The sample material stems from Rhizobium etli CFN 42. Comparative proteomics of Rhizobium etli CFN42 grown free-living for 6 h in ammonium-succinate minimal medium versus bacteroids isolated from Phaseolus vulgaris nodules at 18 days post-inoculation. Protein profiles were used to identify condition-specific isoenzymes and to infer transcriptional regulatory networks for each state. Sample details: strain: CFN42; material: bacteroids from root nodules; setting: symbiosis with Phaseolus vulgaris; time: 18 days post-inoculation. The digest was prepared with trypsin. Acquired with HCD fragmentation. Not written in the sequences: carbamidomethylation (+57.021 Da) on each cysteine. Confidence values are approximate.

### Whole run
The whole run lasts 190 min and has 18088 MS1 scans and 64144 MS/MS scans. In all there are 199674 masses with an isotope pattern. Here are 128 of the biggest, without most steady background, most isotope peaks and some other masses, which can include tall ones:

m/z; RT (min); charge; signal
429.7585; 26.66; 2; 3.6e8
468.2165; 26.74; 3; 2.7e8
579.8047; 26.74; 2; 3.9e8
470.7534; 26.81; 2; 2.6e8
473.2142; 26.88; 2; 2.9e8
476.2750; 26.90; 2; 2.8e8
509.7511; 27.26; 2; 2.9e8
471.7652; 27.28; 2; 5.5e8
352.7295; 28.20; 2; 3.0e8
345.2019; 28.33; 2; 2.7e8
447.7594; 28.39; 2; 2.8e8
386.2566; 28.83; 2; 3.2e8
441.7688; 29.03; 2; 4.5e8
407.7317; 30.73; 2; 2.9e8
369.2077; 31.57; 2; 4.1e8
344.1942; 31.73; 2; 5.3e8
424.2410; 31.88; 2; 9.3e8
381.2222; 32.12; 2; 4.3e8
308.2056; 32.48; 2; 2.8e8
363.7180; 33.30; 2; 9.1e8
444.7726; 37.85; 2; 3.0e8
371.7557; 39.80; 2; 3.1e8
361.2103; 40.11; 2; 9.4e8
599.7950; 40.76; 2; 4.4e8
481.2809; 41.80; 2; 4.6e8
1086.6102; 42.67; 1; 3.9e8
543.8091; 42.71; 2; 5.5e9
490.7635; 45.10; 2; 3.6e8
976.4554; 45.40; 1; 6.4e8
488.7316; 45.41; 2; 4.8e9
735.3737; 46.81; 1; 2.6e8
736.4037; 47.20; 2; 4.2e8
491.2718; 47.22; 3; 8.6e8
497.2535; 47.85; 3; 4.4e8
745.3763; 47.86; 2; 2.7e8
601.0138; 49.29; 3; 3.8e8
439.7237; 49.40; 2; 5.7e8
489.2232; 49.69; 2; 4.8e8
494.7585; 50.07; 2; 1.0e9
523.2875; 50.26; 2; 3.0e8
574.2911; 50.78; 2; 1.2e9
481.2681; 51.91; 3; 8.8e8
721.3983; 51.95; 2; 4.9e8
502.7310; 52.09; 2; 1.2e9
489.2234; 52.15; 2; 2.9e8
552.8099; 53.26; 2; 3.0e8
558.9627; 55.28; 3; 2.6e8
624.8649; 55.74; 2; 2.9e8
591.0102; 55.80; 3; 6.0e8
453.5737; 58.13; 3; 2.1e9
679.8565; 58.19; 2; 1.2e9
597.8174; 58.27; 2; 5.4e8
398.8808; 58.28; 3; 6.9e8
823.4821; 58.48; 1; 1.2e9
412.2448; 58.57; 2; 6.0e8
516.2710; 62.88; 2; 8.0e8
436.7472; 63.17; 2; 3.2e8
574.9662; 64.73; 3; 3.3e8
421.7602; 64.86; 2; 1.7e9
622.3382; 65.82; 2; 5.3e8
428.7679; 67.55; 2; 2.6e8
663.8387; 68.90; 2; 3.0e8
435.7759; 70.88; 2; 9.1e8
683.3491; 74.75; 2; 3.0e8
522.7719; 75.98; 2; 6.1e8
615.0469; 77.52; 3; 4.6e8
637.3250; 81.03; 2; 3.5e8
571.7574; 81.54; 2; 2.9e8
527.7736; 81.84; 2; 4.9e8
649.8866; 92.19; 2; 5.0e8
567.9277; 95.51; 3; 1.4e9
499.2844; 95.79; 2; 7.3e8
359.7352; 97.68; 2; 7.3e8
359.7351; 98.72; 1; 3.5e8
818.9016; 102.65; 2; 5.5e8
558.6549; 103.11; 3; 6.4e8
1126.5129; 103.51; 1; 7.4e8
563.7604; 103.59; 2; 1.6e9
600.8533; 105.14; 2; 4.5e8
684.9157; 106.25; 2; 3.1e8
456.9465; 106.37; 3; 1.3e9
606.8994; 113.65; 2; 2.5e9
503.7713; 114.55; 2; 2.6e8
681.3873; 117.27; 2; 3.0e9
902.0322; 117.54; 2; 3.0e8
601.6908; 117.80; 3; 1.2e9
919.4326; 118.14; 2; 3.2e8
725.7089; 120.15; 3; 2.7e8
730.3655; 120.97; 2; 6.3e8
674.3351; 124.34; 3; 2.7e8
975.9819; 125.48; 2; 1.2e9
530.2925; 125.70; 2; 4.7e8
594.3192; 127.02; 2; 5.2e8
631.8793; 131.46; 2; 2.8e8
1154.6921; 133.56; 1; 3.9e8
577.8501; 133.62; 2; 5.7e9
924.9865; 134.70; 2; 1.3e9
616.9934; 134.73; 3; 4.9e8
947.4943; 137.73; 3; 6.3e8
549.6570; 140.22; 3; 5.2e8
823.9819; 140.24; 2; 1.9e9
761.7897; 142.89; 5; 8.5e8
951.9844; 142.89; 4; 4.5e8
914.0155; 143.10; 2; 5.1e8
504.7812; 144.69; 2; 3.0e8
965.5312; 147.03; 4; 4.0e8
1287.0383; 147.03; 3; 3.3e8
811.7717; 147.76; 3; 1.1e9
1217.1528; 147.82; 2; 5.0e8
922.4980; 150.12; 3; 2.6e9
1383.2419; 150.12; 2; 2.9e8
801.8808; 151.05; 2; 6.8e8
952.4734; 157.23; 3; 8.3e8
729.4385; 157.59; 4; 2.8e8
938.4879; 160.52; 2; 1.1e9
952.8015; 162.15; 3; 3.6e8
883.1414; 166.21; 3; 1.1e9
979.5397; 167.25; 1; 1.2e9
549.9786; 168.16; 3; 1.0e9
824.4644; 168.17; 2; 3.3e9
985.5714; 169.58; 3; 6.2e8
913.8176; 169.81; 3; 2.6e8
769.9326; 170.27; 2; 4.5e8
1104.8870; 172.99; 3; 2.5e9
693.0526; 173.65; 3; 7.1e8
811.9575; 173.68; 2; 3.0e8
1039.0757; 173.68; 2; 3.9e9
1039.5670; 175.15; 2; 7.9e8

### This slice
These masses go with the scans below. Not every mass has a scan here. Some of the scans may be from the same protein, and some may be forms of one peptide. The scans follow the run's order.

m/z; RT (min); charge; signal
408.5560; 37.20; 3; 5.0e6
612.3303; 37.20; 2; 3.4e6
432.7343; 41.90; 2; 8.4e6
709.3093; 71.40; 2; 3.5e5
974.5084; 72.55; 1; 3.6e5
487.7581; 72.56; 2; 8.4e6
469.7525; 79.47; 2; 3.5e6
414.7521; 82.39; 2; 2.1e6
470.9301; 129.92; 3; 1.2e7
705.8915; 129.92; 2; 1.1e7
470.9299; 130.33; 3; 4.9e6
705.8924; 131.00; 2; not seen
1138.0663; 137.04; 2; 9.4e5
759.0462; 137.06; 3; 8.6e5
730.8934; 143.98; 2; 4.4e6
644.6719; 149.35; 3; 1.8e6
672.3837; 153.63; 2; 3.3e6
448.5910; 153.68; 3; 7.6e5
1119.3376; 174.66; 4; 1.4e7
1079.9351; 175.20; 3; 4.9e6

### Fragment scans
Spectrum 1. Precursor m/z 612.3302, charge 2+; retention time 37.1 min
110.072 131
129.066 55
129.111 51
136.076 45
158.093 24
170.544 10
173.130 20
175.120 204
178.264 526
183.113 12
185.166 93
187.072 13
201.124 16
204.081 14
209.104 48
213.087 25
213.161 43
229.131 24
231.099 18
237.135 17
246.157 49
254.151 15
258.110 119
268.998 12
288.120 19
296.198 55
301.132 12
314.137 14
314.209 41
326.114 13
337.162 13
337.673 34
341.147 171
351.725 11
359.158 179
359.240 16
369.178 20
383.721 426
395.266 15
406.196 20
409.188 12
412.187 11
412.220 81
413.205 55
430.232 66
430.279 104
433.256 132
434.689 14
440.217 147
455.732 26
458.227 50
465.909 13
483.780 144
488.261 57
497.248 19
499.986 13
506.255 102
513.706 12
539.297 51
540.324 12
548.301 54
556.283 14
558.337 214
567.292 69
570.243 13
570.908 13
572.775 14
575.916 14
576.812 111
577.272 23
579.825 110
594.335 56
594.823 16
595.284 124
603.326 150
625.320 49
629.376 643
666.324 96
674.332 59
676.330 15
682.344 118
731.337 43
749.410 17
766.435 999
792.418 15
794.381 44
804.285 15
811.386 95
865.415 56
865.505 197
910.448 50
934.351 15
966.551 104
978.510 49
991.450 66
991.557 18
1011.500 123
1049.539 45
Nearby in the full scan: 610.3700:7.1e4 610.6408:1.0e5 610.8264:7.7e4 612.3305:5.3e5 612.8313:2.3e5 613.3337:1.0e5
Matches:
#1 AGETVHAQALAR	99%
Annotated peaks: 110.072 is imm. H | 129.066 is b2 | 158.093 is y1-NH3 | 173.130 is internal TV-CO | 175.120 is y1 | 183.113 is internal TV-H2O | 187.072 is internal GE | 201.124 is internal TV | 209.104 is internal HA | 213.087 is internal ET-H2O | 229.131 is y2-NH3 | 231.099 is internal ET | 237.135 is internal VH | 246.157 is y2 | 258.110 is b3 | 288.120 is internal GET | 337.162 is internal HAQ | 341.147 is b4-H2O | 359.158 is b4 | 359.240 is y3 | 383.721 is y7++ | 430.232 is a5 | 430.279 is y4 | 433.256 is y8++ | 440.217 is b5-H2O | 458.227 is b5 | 483.780 is y9++ | 539.297 is y10-H2O++ | 548.301 is y10++ | 558.337 is y5 | 567.292 is a6 | 576.812 is y11++ | 577.272 is b6-H2O | 595.284 is b6 | 603.326 is parent-H2O++ | 629.376 is y6 | 666.324 is b7 | 749.410 is y7-NH3 | 766.435 is y7 | 794.381 is b8 | 865.415 is b9 | 865.505 is y8 | 966.551 is y9 | 978.510 is b10 | 1049.539 is b11

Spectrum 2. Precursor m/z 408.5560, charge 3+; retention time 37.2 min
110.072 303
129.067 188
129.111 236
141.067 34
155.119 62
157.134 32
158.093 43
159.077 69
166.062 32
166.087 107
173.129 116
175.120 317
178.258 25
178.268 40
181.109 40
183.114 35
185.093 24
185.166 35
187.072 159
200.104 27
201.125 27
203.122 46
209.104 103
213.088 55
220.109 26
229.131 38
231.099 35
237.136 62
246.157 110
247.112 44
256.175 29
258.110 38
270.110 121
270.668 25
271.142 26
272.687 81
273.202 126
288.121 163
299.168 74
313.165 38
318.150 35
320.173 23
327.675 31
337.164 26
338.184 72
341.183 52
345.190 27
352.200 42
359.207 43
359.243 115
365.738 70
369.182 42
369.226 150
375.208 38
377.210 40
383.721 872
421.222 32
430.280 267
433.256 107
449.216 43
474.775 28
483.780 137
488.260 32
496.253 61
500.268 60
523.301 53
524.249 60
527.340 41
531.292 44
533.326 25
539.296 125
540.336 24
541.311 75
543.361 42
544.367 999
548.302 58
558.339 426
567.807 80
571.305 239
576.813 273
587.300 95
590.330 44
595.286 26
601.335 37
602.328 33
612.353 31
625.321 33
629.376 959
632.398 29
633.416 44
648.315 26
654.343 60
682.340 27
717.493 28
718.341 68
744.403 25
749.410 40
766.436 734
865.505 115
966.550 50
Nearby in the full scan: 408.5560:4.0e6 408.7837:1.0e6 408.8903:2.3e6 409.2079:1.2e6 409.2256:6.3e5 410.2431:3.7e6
Same neutral mass as scan 1, at another charge and at about the same time. The peaks in common include that scan's y7, y7++, y8, y8++, y9, y9++, y10++ and y11++.
Matches:
#1 AGETVHAQALAR	99%
Annotated peaks: 110.072 is imm. H | 129.067 is b2 | 158.093 is y1-NH3 | 159.077 is internal GE-CO | 173.129 is internal TV-CO | 175.120 is y1 | 181.109 is internal HA-CO | 183.114 is internal TV-H2O | 187.072 is internal GE | 200.104 is internal AQ | 201.125 is internal TV | 209.104 is internal HA | 213.088 is internal ET-H2O | 229.131 is y2-NH3 | 231.099 is internal ET | 237.136 is internal VH | 246.157 is y2 | 258.110 is b3 | 270.110 is internal GET-H2O | 271.142 is internal AQA | 288.121 is internal GET | 320.173 is internal TVH-H2O | 337.164 is internal HAQ | 338.184 is internal TVH | 359.243 is y3 | 375.208 is y7-NH3++ | 383.721 is y7++ | 430.280 is y4 | 433.256 is y8++ | 474.775 is y9-H2O++ | 483.780 is y9++ | 539.296 is y10-H2O++ | 541.311 is y5-NH3 | 548.302 is y10++ | 558.339 is y5 | 567.807 is y11-H2O++ | 576.813 is y11++ | 595.286 is b6 | 612.353 is y6-NH3 | 629.376 is y6 | 648.315 is b7-H2O | 749.410 is y7-NH3 | 766.436 is y7 | 865.505 is y8 | 966.550 is y9

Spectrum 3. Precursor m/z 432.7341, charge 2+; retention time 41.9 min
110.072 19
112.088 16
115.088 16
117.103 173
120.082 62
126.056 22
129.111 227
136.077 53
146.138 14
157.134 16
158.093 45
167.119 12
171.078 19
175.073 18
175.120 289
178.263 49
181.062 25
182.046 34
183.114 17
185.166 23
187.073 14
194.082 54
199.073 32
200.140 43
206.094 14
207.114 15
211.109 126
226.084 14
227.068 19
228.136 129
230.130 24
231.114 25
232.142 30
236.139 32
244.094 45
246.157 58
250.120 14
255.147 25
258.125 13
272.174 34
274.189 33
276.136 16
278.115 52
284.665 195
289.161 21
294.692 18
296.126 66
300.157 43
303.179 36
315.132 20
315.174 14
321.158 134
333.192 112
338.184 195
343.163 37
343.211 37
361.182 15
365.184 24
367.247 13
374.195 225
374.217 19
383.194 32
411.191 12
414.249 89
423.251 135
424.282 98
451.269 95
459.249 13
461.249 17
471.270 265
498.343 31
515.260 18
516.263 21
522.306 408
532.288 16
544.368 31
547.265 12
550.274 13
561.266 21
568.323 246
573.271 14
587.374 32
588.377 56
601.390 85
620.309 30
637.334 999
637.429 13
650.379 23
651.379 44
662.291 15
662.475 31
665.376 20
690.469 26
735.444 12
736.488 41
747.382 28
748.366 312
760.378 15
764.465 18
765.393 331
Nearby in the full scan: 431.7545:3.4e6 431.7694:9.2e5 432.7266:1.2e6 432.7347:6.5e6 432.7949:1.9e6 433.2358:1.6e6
Matches:
#1 VQDAIYR	99%
Annotated peaks: 112.088 is imm. R-NH3 | 136.077 is imm. Y | 158.093 is y1-NH3 | 175.120 is y1 | 187.073 is internal DA | 200.140 is a2 | 211.109 is b2-NH3 | 228.136 is b2 | 244.094 is internal QD | 300.157 is internal DAI | 315.132 is internal QDA | 321.158 is y2-NH3 | 338.184 is y2 | 343.163 is b3 | 374.195 is y6-H2O++ | 451.269 is y3 | 522.306 is y4 | 620.309 is y5-NH3 | 637.334 is y5 | 747.382 is y6-H2O | 748.366 is y6-NH3 | 765.393 is y6

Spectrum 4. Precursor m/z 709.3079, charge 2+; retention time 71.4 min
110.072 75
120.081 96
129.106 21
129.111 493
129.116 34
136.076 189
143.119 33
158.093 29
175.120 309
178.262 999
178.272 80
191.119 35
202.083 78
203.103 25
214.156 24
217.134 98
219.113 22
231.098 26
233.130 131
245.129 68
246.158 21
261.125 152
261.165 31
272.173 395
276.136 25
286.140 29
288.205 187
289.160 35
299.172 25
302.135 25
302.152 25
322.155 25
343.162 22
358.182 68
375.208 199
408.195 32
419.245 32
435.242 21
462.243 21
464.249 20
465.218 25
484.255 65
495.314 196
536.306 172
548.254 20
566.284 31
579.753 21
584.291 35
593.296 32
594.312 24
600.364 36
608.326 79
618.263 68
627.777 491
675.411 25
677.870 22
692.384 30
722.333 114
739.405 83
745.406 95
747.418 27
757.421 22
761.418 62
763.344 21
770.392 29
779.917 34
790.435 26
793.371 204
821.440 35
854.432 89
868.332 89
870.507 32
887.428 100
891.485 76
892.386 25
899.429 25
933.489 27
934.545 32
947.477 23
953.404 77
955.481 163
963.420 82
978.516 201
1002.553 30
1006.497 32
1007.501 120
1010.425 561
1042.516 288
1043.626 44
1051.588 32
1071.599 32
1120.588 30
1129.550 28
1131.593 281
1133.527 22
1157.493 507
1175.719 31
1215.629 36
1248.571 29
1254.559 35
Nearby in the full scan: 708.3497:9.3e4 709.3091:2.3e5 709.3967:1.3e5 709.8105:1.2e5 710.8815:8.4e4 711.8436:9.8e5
Matches:
#1 YPFGCAEQ(deam)TTSR	99%
Annotated peaks: 120.081 is imm. F | 129.116 is imm. R | 136.076 is imm. Y | 158.093 is y1-NH3 | 175.120 is y1 | 233.130 is a2 | 245.129 is y2-NH3 | 261.125 is b2 | 302.152 is internal PFG | 408.195 is b3 | 464.249 is y4 | 465.218 is b4 | 593.296 is y5 | 627.777 is y11++ | 722.333 is y6 | 793.371 is y7 | 953.404 is y8 | 1010.425 is y9 | 1157.493 is y10 | 1254.559 is y11

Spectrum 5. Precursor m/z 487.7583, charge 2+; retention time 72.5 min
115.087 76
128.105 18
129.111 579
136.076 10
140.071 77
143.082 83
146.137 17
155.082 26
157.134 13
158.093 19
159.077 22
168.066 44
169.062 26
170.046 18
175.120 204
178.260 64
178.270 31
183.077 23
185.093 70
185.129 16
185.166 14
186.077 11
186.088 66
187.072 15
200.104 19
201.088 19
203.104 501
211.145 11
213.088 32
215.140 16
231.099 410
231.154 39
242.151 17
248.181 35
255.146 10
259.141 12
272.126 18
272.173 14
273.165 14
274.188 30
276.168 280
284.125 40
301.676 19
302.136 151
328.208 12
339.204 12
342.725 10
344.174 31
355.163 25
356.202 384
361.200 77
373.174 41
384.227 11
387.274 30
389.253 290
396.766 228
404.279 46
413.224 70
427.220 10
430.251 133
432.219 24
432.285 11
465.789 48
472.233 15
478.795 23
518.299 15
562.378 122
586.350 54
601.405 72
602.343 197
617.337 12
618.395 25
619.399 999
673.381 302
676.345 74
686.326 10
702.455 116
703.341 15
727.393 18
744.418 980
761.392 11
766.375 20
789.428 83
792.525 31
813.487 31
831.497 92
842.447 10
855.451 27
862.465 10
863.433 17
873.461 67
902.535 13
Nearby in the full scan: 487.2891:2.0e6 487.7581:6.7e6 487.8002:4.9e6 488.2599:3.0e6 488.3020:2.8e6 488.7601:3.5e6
Matches:
#1 TEAALQWR	99%
Annotated peaks: 158.093 is y1-NH3 | 175.120 is y1 | 203.104 is a2 | 213.088 is b2-H2O | 231.099 is b2 | 272.126 is internal EAA | 284.125 is b3-H2O | 301.676 is y4++ | 302.136 is b3 | 344.174 is y2-NH3 | 355.163 is b4-H2O | 361.200 is y2 | 373.174 is b4 | 384.227 is internal AALQ | 472.233 is y3-NH3 | 602.343 is y4 | 673.381 is y5 | 727.393 is y6-NH3 | 744.418 is y6 | 855.451 is y7-H2O | 873.461 is y7

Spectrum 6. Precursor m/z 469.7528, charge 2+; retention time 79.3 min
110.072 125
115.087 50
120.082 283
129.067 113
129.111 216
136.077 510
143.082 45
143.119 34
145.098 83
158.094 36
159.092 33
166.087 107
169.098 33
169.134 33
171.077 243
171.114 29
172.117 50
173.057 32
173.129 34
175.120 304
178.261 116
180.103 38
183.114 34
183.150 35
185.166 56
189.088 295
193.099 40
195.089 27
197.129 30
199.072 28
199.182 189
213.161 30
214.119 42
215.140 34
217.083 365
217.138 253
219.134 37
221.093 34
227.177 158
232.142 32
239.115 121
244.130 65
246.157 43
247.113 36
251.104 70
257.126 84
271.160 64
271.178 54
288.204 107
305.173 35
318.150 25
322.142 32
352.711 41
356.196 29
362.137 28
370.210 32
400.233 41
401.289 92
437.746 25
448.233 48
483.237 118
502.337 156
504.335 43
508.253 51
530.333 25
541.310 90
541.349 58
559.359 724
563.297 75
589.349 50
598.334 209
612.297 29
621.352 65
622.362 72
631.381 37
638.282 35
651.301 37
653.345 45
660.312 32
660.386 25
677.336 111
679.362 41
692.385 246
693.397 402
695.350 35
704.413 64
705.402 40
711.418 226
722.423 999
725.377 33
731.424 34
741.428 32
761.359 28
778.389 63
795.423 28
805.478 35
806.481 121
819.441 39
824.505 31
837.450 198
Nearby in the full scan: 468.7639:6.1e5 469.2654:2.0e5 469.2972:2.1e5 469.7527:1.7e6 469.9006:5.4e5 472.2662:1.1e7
Matches:
#1 TDYGTILR	99%
Annotated peaks: 136.077 is imm. Y | 158.094 is y1-NH3 | 175.120 is y1 | 189.088 is a2 | 193.099 is internal YG-CO | 197.129 is internal TI-H2O | 199.072 is b2-H2O | 199.182 is internal IL-CO | 215.140 is internal TI | 217.083 is b2 | 221.093 is internal YG | 227.177 is internal IL | 271.178 is y2-NH3 | 288.204 is y2 | 322.142 is internal YGT | 352.711 is y6-H2O++ | 362.137 is b3-H2O | 401.289 is y3 | 502.337 is y4 | 541.349 is y5-H2O | 559.359 is y5 | 651.301 is b6 | 704.413 is y6-H2O | 705.402 is y6-NH3 | 722.423 is y6 | 819.441 is y7-H2O | 837.450 is y7

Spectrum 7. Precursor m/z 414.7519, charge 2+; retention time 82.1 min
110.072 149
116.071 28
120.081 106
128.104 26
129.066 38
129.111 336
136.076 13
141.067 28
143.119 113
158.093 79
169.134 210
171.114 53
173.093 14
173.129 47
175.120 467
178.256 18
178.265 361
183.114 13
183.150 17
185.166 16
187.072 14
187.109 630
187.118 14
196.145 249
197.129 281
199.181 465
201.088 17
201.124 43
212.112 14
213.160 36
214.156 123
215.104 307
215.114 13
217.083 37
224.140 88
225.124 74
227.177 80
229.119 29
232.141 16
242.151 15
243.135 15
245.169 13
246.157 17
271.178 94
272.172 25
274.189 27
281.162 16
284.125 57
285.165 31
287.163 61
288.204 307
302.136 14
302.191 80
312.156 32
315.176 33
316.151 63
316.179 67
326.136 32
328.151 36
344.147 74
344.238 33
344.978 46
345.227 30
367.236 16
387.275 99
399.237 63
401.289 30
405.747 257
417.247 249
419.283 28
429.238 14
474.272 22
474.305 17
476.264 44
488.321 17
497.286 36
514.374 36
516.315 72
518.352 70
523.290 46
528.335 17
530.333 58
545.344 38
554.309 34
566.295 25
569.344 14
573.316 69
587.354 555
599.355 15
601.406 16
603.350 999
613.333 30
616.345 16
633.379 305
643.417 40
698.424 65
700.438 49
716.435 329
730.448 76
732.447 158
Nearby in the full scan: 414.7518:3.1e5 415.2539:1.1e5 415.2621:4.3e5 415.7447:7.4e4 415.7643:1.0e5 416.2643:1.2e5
Matches:
#1 QLGLEIR	99%
Annotated peaks: 158.093 is y1-NH3 | 175.120 is y1 | 214.156 is a2 | 224.140 is b2-H2O | 225.124 is b2-NH3 | 242.151 is b2 | 271.178 is a3 | 281.162 is b3-H2O | 288.204 is y2 | 399.237 is y3-H2O | 405.747 is parent-H2O++ | 417.247 is y3 | 523.290 is b5-H2O | 530.333 is y4 | 569.344 is y5-H2O | 587.354 is y5 | 700.438 is y6
Another precursor seems to contribute: VSELILR [z=2] - 187.109 is b2 | 316.151 is b3 | 401.289 is y3 | 429.238 is b4 | 514.374 is y4 | 643.417 is y5 | 730.448 is y6

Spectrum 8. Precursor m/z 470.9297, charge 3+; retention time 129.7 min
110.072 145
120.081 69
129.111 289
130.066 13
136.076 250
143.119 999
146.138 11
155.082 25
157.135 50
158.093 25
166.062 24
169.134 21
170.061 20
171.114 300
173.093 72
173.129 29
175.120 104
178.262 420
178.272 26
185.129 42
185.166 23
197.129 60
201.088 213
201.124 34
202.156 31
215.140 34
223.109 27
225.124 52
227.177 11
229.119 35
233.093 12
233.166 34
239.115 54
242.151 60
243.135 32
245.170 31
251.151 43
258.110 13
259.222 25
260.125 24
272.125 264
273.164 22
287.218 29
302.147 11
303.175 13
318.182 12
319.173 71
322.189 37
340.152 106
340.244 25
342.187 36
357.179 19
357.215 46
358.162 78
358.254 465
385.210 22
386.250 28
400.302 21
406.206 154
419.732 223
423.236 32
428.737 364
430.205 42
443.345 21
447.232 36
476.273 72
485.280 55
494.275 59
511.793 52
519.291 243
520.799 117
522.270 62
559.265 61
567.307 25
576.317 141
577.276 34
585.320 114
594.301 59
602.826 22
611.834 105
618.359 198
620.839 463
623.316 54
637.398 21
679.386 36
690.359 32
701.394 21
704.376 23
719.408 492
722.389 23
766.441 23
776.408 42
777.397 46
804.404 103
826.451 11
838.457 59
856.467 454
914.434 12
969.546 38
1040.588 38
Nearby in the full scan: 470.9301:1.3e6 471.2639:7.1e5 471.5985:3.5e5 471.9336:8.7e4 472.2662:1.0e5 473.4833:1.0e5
Matches:
#1 GLAEAIHTVLSGSR	99%
Annotated peaks: 110.072 is imm. H | 143.119 is a2 | 157.135 is internal LA-CO | 158.093 is y1-NH3 | 171.114 is b2 | 173.093 is internal AE-CO | 173.129 is internal TV-CO | 175.120 is y1 | 185.129 is internal LA | 201.088 is internal AE | 201.124 is internal TV | 239.115 is internal HT | 242.151 is b3 | 251.151 is internal IH | 272.125 is internal AEA | 302.147 is y3-NH3 | 319.173 is y3 | 322.189 is internal AIH | 357.215 is internal VLSG | 385.210 is internal LAEA | 406.206 is y4 | 419.732 is y8-H2O++ | 423.236 is internal AIHT | 428.737 is y8++ | 476.273 is y9-H2O++ | 485.280 is y9++ | 511.793 is y10-H2O++ | 519.291 is y5 | 520.799 is y10++ | 576.317 is y11-H2O++ | 585.320 is y11++ | 611.834 is y12-H2O++ | 618.359 is y6 | 620.839 is y12++ | 701.394 is y7-H2O | 719.408 is y7 | 838.457 is y8-H2O | 856.467 is y8 | 969.546 is y9 | 1040.588 is y10

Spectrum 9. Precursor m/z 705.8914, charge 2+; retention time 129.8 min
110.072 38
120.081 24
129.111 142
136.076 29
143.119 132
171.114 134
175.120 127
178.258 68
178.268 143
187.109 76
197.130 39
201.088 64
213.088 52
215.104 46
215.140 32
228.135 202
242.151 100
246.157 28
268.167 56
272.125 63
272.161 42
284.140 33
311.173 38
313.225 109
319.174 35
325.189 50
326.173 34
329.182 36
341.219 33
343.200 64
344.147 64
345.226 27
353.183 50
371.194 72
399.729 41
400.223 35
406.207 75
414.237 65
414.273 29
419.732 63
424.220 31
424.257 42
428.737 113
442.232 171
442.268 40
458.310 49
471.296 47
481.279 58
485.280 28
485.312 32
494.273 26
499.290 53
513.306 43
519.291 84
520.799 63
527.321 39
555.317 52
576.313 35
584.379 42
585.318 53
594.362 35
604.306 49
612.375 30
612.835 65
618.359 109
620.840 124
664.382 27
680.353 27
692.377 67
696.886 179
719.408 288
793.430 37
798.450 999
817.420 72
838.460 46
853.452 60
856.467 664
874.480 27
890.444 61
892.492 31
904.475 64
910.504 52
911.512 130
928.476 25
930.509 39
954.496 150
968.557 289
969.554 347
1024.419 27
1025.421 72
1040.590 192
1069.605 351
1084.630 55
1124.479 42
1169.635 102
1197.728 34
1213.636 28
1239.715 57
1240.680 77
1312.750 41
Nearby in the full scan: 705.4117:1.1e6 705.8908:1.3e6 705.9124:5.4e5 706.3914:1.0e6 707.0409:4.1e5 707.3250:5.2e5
The same neutral mass as scan 8, at another charge and at about the same time. The peaks in common include scan 8's y8, y8++, y9, y9++, y10, y10++, y11++ and y12++.
Matches:
#1 GLAEAIHTVLSGSR	99%
Annotated peaks: 110.072 is imm. H | 143.119 is a2 | 171.114 is b2 | 175.120 is y1 | 201.088 is internal AE | 242.151 is b3 | 272.125 is internal AEA | 319.174 is y3 | 343.200 is a4 | 353.183 is b4-H2O | 371.194 is b4 | 406.207 is y4 | 414.237 is a5 | 419.732 is y8-H2O++ | 424.220 is b5-H2O | 428.737 is y8++ | 442.232 is b5 | 485.280 is y9++ | 519.291 is y5 | 520.799 is y10++ | 527.321 is a6 | 555.317 is b6 | 576.313 is y11-H2O++ | 585.318 is y11++ | 618.359 is y6 | 620.840 is y12++ | 664.382 is a7 | 692.377 is b7 | 696.886 is parent-H2O++ | 719.408 is y7 | 793.430 is b8 | 838.460 is y8-H2O | 856.467 is y8 | 874.480 is b9-H2O | 892.492 is b9 | 969.554 is y9 | 1040.590 is y10 | 1169.635 is y11 | 1240.680 is y12
Another precursor seems to contribute: VAGLTGIPQDIVAR [z=2] - 228.135 is b3 | 246.157 is y2 | 341.219 is b4 | 345.226 is y3 | 442.268 is b5 | 458.310 is y4 | 499.290 is b6 | 612.375 is b7 | 798.450 is y7 | 968.557 is y9 | 1069.605 is y10 | 1239.715 is y12

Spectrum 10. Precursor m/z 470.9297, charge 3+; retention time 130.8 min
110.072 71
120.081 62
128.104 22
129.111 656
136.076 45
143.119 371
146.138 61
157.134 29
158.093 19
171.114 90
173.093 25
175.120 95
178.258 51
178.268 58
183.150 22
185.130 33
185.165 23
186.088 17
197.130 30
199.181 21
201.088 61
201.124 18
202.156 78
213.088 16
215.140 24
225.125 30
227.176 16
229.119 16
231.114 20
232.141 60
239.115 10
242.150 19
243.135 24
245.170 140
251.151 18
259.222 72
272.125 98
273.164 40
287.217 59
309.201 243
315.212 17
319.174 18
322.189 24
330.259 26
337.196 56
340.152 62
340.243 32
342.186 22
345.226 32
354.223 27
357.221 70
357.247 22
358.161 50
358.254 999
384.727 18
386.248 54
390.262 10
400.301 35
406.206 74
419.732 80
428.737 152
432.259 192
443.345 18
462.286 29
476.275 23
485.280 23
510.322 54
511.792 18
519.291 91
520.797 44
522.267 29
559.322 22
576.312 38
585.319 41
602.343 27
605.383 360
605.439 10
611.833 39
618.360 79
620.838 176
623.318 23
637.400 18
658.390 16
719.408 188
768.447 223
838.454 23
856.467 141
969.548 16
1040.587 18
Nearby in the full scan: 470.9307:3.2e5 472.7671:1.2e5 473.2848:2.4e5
The same precursor as scan 8. Recurring here: scan 8's y8, y8++, y9, y9++, y10, y10++, y11++ and y12++.
Matches:
#1 GLAEAIHTVLSGSR	99%
Annotated peaks: 110.072 is imm. H | 143.119 is a2 | 158.093 is y1-NH3 | 171.114 is b2 | 175.120 is y1 | 242.150 is b3 | 272.125 is internal AEA | 319.174 is y3 | 322.189 is internal AIH | 406.206 is y4 | 419.732 is y8-H2O++ | 428.737 is y8++ | 476.275 is y9-H2O++ | 485.280 is y9++ | 511.792 is y10-H2O++ | 519.291 is y5 | 520.797 is y10++ | 576.312 is y11-H2O++ | 585.319 is y11++ | 611.833 is y12-H2O++ | 618.360 is y6 | 620.838 is y12++ | 719.408 is y7 | 838.454 is y8-H2O | 856.467 is y8 | 969.548 is y9 | 1040.587 is y10

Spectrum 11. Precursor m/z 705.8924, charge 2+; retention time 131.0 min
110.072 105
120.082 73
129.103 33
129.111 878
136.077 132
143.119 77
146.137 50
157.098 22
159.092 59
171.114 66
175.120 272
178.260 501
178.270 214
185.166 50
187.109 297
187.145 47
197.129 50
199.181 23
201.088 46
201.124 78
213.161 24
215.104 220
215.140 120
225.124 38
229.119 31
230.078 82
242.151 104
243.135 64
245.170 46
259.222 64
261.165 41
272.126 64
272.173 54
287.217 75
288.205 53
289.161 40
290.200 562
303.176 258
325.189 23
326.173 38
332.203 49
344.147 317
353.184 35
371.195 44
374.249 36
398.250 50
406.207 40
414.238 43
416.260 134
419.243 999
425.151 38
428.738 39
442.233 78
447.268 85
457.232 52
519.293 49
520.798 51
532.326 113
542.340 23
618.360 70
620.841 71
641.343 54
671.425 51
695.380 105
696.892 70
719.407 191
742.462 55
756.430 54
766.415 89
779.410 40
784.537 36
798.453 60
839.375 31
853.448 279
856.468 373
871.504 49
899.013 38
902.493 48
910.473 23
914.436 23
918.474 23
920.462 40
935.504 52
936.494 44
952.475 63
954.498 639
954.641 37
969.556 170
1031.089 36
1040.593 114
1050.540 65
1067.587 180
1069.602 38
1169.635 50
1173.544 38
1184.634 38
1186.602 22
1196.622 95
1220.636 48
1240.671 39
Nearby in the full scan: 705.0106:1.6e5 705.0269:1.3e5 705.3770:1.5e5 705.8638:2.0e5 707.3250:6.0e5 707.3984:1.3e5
The same precursor as scan 9. Recurring here: scan 9's y8, y8++, y9, y10, y10++, y11, y12 and y12++.
Matches:
#1 GLAEAIHTVLSGSR	99%
Annotated peaks: 110.072 is imm. H | 143.119 is a2 | 171.114 is b2 | 175.120 is y1 | 242.151 is b3 | 353.184 is b4-H2O | 371.195 is b4 | 406.207 is y4 | 414.238 is a5 | 428.738 is y8++ | 442.233 is b5 | 519.293 is y5 | 520.798 is y10++ | 618.360 is y6 | 620.841 is y12++ | 696.892 is parent-H2O++ | 719.407 is y7 | 856.468 is y8 | 969.556 is y9 | 1040.593 is y10 | 1169.635 is y11 | 1240.671 is y12

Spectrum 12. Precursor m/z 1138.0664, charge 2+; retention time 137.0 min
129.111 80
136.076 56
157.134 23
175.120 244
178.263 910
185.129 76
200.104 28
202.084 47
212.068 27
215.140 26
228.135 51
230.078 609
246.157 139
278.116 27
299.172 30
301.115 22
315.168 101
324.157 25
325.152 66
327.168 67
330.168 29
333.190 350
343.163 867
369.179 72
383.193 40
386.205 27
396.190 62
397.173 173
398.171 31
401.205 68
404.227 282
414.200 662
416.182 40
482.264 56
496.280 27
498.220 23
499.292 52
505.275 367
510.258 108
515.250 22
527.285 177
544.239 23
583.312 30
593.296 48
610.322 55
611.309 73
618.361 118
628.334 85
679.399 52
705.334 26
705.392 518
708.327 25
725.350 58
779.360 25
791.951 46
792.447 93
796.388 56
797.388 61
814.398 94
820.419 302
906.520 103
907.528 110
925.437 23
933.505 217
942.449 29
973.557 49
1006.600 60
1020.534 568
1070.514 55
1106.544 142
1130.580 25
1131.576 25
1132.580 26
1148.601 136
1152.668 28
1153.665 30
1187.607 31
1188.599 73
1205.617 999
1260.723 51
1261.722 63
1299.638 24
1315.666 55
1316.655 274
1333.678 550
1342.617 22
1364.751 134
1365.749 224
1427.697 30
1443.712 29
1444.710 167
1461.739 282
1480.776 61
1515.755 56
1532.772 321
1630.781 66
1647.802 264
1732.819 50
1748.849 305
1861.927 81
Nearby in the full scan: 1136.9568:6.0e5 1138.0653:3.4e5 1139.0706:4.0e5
Matches:
#1 DNLALTDAQQGQSLDSLTASAR	99%
Annotated peaks: 157.134 is internal LA-CO | 175.120 is y1 | 185.129 is internal LA | 200.104 is internal AQ | 202.084 is a2 | 212.068 is b2-H2O | 215.140 is internal LT | 228.135 is internal NL | 230.078 is b2 | 246.157 is y2 | 299.172 is internal NLA | 315.168 is a3 | 325.152 is b3-H2O | 330.168 is internal LTD | 333.190 is y3 | 343.163 is b3 | 386.205 is a4 | 396.190 is b4-H2O | 397.173 is b4-NH3 | 401.205 is internal ALTD | 404.227 is y4 | 414.200 is b4 | 416.182 is internal TDAQ | 499.292 is a5 | 505.275 is y5 | 510.258 is b5-NH3 | 527.285 is b5 | 610.322 is b6-H2O | 611.309 is b6-NH3 | 618.361 is y6 | 628.334 is b6 | 705.392 is y7 | 725.350 is b7-H2O | 796.388 is b8-H2O | 814.398 is b8 | 820.419 is y8 | 925.437 is b9-NH3 | 933.505 is y9 | 942.449 is b9 | 1020.534 is y10 | 1070.514 is b10 | 1130.580 is y11-H2O | 1131.576 is y11-NH3 | 1132.580 is y11-NH3 iso1 | 1148.601 is y11 | 1187.607 is y12-H2O | 1188.599 is y12-NH3 | 1205.617 is y12 | 1315.666 is y13-H2O | 1316.655 is y13-NH3 | 1333.678 is y13 | 1444.710 is y14-NH3 | 1461.739 is y14 | 1515.755 is y15-NH3 | 1532.772 is y15 | 1630.781 is y16-NH3 | 1647.802 is y16 | 1748.849 is y17 | 1861.927 is y18

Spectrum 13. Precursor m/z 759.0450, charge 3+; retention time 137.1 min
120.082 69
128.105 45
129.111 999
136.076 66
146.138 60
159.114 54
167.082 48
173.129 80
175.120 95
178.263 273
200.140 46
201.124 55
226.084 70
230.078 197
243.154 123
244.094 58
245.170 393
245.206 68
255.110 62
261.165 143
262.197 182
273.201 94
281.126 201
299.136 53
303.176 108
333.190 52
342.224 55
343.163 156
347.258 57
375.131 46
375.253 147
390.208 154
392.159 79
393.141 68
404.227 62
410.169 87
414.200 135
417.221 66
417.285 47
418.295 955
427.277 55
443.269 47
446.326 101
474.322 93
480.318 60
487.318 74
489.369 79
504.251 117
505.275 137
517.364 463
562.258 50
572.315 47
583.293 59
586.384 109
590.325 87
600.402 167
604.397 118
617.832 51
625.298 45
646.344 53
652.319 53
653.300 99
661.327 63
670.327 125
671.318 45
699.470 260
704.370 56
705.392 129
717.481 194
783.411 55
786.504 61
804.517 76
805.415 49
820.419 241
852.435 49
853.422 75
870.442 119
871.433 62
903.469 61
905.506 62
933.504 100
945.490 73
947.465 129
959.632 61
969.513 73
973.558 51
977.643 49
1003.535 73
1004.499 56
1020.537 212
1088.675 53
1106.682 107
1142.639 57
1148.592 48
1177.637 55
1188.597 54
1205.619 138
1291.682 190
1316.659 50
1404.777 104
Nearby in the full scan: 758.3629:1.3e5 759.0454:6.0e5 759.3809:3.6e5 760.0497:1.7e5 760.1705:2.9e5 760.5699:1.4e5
The same neutral mass as scan 12, in a different charge state and at about the same time. The peaks in common include that scan's y4, y5, y7, y8, y9, y10, y11 and y12.
Matches:
#1 DNLALTDAQQGQSLDSLTASAR	99%
Annotated peaks: 175.120 is y1 | 230.078 is b2 | 333.190 is y3 | 343.163 is b3 | 404.227 is y4 | 414.200 is b4 | 505.275 is y5 | 705.392 is y7 | 820.419 is y8 | 933.504 is y9 | 1020.537 is y10 | 1148.592 is y11 | 1188.597 is y12-NH3 | 1205.619 is y12 | 1316.659 is y13-NH3

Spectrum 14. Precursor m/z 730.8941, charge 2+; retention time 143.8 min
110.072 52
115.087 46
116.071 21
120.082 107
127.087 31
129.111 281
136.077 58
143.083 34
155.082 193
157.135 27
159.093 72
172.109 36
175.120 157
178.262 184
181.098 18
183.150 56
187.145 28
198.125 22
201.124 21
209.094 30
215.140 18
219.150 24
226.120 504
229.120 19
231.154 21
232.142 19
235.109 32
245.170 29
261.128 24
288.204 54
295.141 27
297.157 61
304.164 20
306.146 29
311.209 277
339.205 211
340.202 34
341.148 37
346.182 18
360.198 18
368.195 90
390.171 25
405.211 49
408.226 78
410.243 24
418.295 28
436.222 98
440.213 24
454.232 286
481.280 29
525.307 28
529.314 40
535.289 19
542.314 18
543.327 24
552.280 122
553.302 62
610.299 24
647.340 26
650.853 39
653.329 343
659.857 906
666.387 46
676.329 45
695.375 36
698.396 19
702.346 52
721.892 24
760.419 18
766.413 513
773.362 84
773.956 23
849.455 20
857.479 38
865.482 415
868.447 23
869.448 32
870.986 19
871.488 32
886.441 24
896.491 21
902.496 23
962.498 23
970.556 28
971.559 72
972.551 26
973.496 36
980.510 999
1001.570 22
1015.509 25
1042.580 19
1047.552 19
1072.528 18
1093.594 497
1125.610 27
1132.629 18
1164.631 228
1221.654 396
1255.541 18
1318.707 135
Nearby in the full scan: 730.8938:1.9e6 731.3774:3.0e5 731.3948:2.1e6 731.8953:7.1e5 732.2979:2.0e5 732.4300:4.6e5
Matches:
#1 AAPGAIDVLTFTER	99%
Annotated peaks: 115.087 is a2 | 120.082 is imm. F | 127.087 is internal PG-CO | 143.083 is b2 | 155.082 is internal PG | 175.120 is y1 | 187.145 is internal LT-CO | 201.124 is internal ID-CO | 215.140 is internal LT | 226.120 is internal APG | 229.120 is internal ID | 297.157 is b4 | 304.164 is y2 | 339.205 is internal PGAI | 340.202 is a5 | 368.195 is b5 | 405.211 is y3 | 454.232 is internal PGAID | 481.280 is b6 | 552.280 is y4 | 553.302 is internal PGAIDV | 650.853 is y12-H2O++ | 653.329 is y5 | 659.857 is y12++ | 695.375 is b8 | 721.892 is parent-H2O++ | 766.413 is y6 | 865.482 is y7 | 962.498 is y8-H2O | 980.510 is y8 | 1093.594 is y9 | 1164.631 is y10 | 1221.654 is y11 | 1318.707 is y12

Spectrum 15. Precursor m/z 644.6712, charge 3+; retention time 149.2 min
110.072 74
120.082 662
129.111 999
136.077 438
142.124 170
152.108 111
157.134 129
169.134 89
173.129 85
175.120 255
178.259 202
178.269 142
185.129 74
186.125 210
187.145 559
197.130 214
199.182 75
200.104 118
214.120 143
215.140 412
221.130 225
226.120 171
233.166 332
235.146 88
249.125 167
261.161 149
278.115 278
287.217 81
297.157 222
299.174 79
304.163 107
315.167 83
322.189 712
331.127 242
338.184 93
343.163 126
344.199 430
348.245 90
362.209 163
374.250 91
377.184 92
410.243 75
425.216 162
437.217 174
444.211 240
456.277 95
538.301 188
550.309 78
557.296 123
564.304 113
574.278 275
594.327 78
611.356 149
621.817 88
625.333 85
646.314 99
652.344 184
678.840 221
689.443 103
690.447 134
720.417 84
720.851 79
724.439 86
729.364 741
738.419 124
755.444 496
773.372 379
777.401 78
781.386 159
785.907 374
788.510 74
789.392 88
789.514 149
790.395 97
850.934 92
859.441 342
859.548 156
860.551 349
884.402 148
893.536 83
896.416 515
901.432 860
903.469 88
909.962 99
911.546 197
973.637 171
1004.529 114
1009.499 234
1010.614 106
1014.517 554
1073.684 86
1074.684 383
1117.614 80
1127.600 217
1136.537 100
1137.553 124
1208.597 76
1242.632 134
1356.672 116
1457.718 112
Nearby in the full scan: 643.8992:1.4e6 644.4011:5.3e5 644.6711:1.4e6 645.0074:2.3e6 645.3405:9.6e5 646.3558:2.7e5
Matches:
#1 LTFLTNDLIQQAHDFR	99%
Annotated peaks: 110.072 is imm. H | 120.082 is imm. F | 175.120 is y1 | 187.145 is a2 | 197.130 is b2-H2O | 200.104 is internal QA | 215.140 is b2 | 221.130 is internal TF-CO | 233.166 is internal FL-CO | 249.125 is internal TF | 261.161 is internal FL | 322.189 is y2 | 331.127 is internal TND | 343.163 is internal NDL | 344.199 is b3-H2O | 362.209 is b3 | 437.217 is y3 | 444.211 is internal LTND | 564.304 is y9++ | 574.278 is y4 | 621.817 is y10++ | 678.840 is y11++ | 720.851 is y12-NH3++ | 729.364 is y12++ | 773.372 is y6 | 785.907 is y13++ | 850.934 is y14-NH3++ | 859.441 is y14++ | 884.402 is y7-NH3 | 901.432 is y7 | 909.962 is y15++ | 1014.517 is y8 | 1127.600 is y9 | 1242.632 is y10 | 1356.672 is y11 | 1457.718 is y12

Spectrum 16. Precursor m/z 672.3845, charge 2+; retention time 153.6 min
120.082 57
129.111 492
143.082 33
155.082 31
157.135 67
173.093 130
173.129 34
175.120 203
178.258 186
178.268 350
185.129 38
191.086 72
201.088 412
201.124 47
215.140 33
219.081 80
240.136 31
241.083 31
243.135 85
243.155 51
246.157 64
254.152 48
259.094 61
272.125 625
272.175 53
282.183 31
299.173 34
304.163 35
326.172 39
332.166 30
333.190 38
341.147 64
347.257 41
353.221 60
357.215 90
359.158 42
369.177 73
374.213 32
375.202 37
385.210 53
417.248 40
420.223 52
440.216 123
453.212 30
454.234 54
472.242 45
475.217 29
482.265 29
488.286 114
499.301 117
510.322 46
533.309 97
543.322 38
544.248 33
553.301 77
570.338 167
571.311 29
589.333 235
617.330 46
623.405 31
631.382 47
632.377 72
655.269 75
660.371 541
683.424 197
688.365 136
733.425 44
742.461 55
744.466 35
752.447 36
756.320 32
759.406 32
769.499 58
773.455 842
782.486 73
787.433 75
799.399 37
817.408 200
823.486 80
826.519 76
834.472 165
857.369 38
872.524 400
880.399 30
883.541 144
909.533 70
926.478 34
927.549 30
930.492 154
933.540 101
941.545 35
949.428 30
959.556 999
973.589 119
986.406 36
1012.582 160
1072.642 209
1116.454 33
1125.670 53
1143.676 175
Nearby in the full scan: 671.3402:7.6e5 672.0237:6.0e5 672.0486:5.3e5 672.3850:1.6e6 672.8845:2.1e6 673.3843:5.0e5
Matches:
#1 AEALSVLATALER	99%
Annotated peaks: 157.135 is internal AL-CO | 173.093 is a2 | 173.129 is internal LS-CO | 175.120 is y1 | 185.129 is internal AL | 201.088 is b2 | 201.124 is internal LS | 215.140 is internal LE-CO | 243.135 is internal LE | 272.125 is b3 | 304.163 is y2 | 357.215 is a4 | 385.210 is b4 | 417.248 is y3 | 454.234 is b5-H2O | 472.242 is b5 | 488.286 is y4 | 553.301 is b6-H2O | 571.311 is b6 | 589.333 is y5 | 660.371 is y6 | 773.455 is y7 | 872.524 is y8 | 941.545 is y9-H2O | 959.556 is y9 | 1072.642 is y10 | 1125.670 is y11-H2O | 1143.676 is y11

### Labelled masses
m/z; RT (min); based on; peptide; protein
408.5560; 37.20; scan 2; AGETVHAQALAR; Hypothetical conserved protein (Q2K005)
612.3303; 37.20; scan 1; AGETVHAQALAR; Hypothetical conserved protein (Q2K005)
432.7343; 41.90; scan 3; VQDAIYR; Hypothetical conserved protein (Q2K005)
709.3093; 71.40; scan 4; YPFGCAEQ(deam)TTSR; Hypothetical conserved protein (Q2K005)
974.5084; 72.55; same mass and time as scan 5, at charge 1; TEAALQWR; Probable two-component response regulator protein (Q2K9F7)
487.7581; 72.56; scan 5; TEAALQWR; Probable two-component response regulator protein (Q2K9F7)
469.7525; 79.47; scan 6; TDYGTILR; Hypothetical conserved protein (Q2K005)
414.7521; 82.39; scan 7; QLGLEIR; Hypothetical conserved protein (Q2K005)
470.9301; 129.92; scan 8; GLAEAIHTVLSGSR; Probable two-component response regulator protein (Q2K9F7)
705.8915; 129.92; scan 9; GLAEAIHTVLSGSR; Probable two-component response regulator protein (Q2K9F7)
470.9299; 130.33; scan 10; GLAEAIHTVLSGSR; Probable two-component response regulator protein (Q2K9F7)
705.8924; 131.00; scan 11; GLAEAIHTVLSGSR; Probable two-component response regulator protein (Q2K9F7)
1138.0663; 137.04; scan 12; DNLALTDAQQGQSLDSLTASAR; Hypothetical conserved protein (Q2K005)
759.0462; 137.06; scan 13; DNLALTDAQQGQSLDSLTASAR; Hypothetical conserved protein (Q2K005)
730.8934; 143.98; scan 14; AAPGAIDVLTFTER; Hypothetical conserved protein (Q2K005)
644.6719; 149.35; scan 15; LTFLTNDLIQQAHDFR; Hypothetical conserved protein (Q2K005)
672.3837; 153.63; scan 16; AEALSVLATALER; Hypothetical conserved protein (Q2K005)
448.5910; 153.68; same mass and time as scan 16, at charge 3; AEALSVLATALER; Hypothetical conserved protein (Q2K005)
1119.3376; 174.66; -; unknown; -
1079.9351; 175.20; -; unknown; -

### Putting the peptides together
- Scans 1, 2, 3, 4, 6, 7, 12, 13, 14, 15 and 16: 9 peptides of Hypothetical conserved protein (RHE_PE00010, Q2K005). These scans cover residues 116-153, 221-233, 590-603, 608-619, 1114-1120, 1368-1379, 1405-1411 and 1556-1563 of its 1823 residues.
- Scans 5, 8, 9, 10 and 11: 2 peptides of Probable two-component response regulator protein (RHE_CH01734, Q2K9F7). These scans cover residues 111-124 and 197-204 of its 207 residues.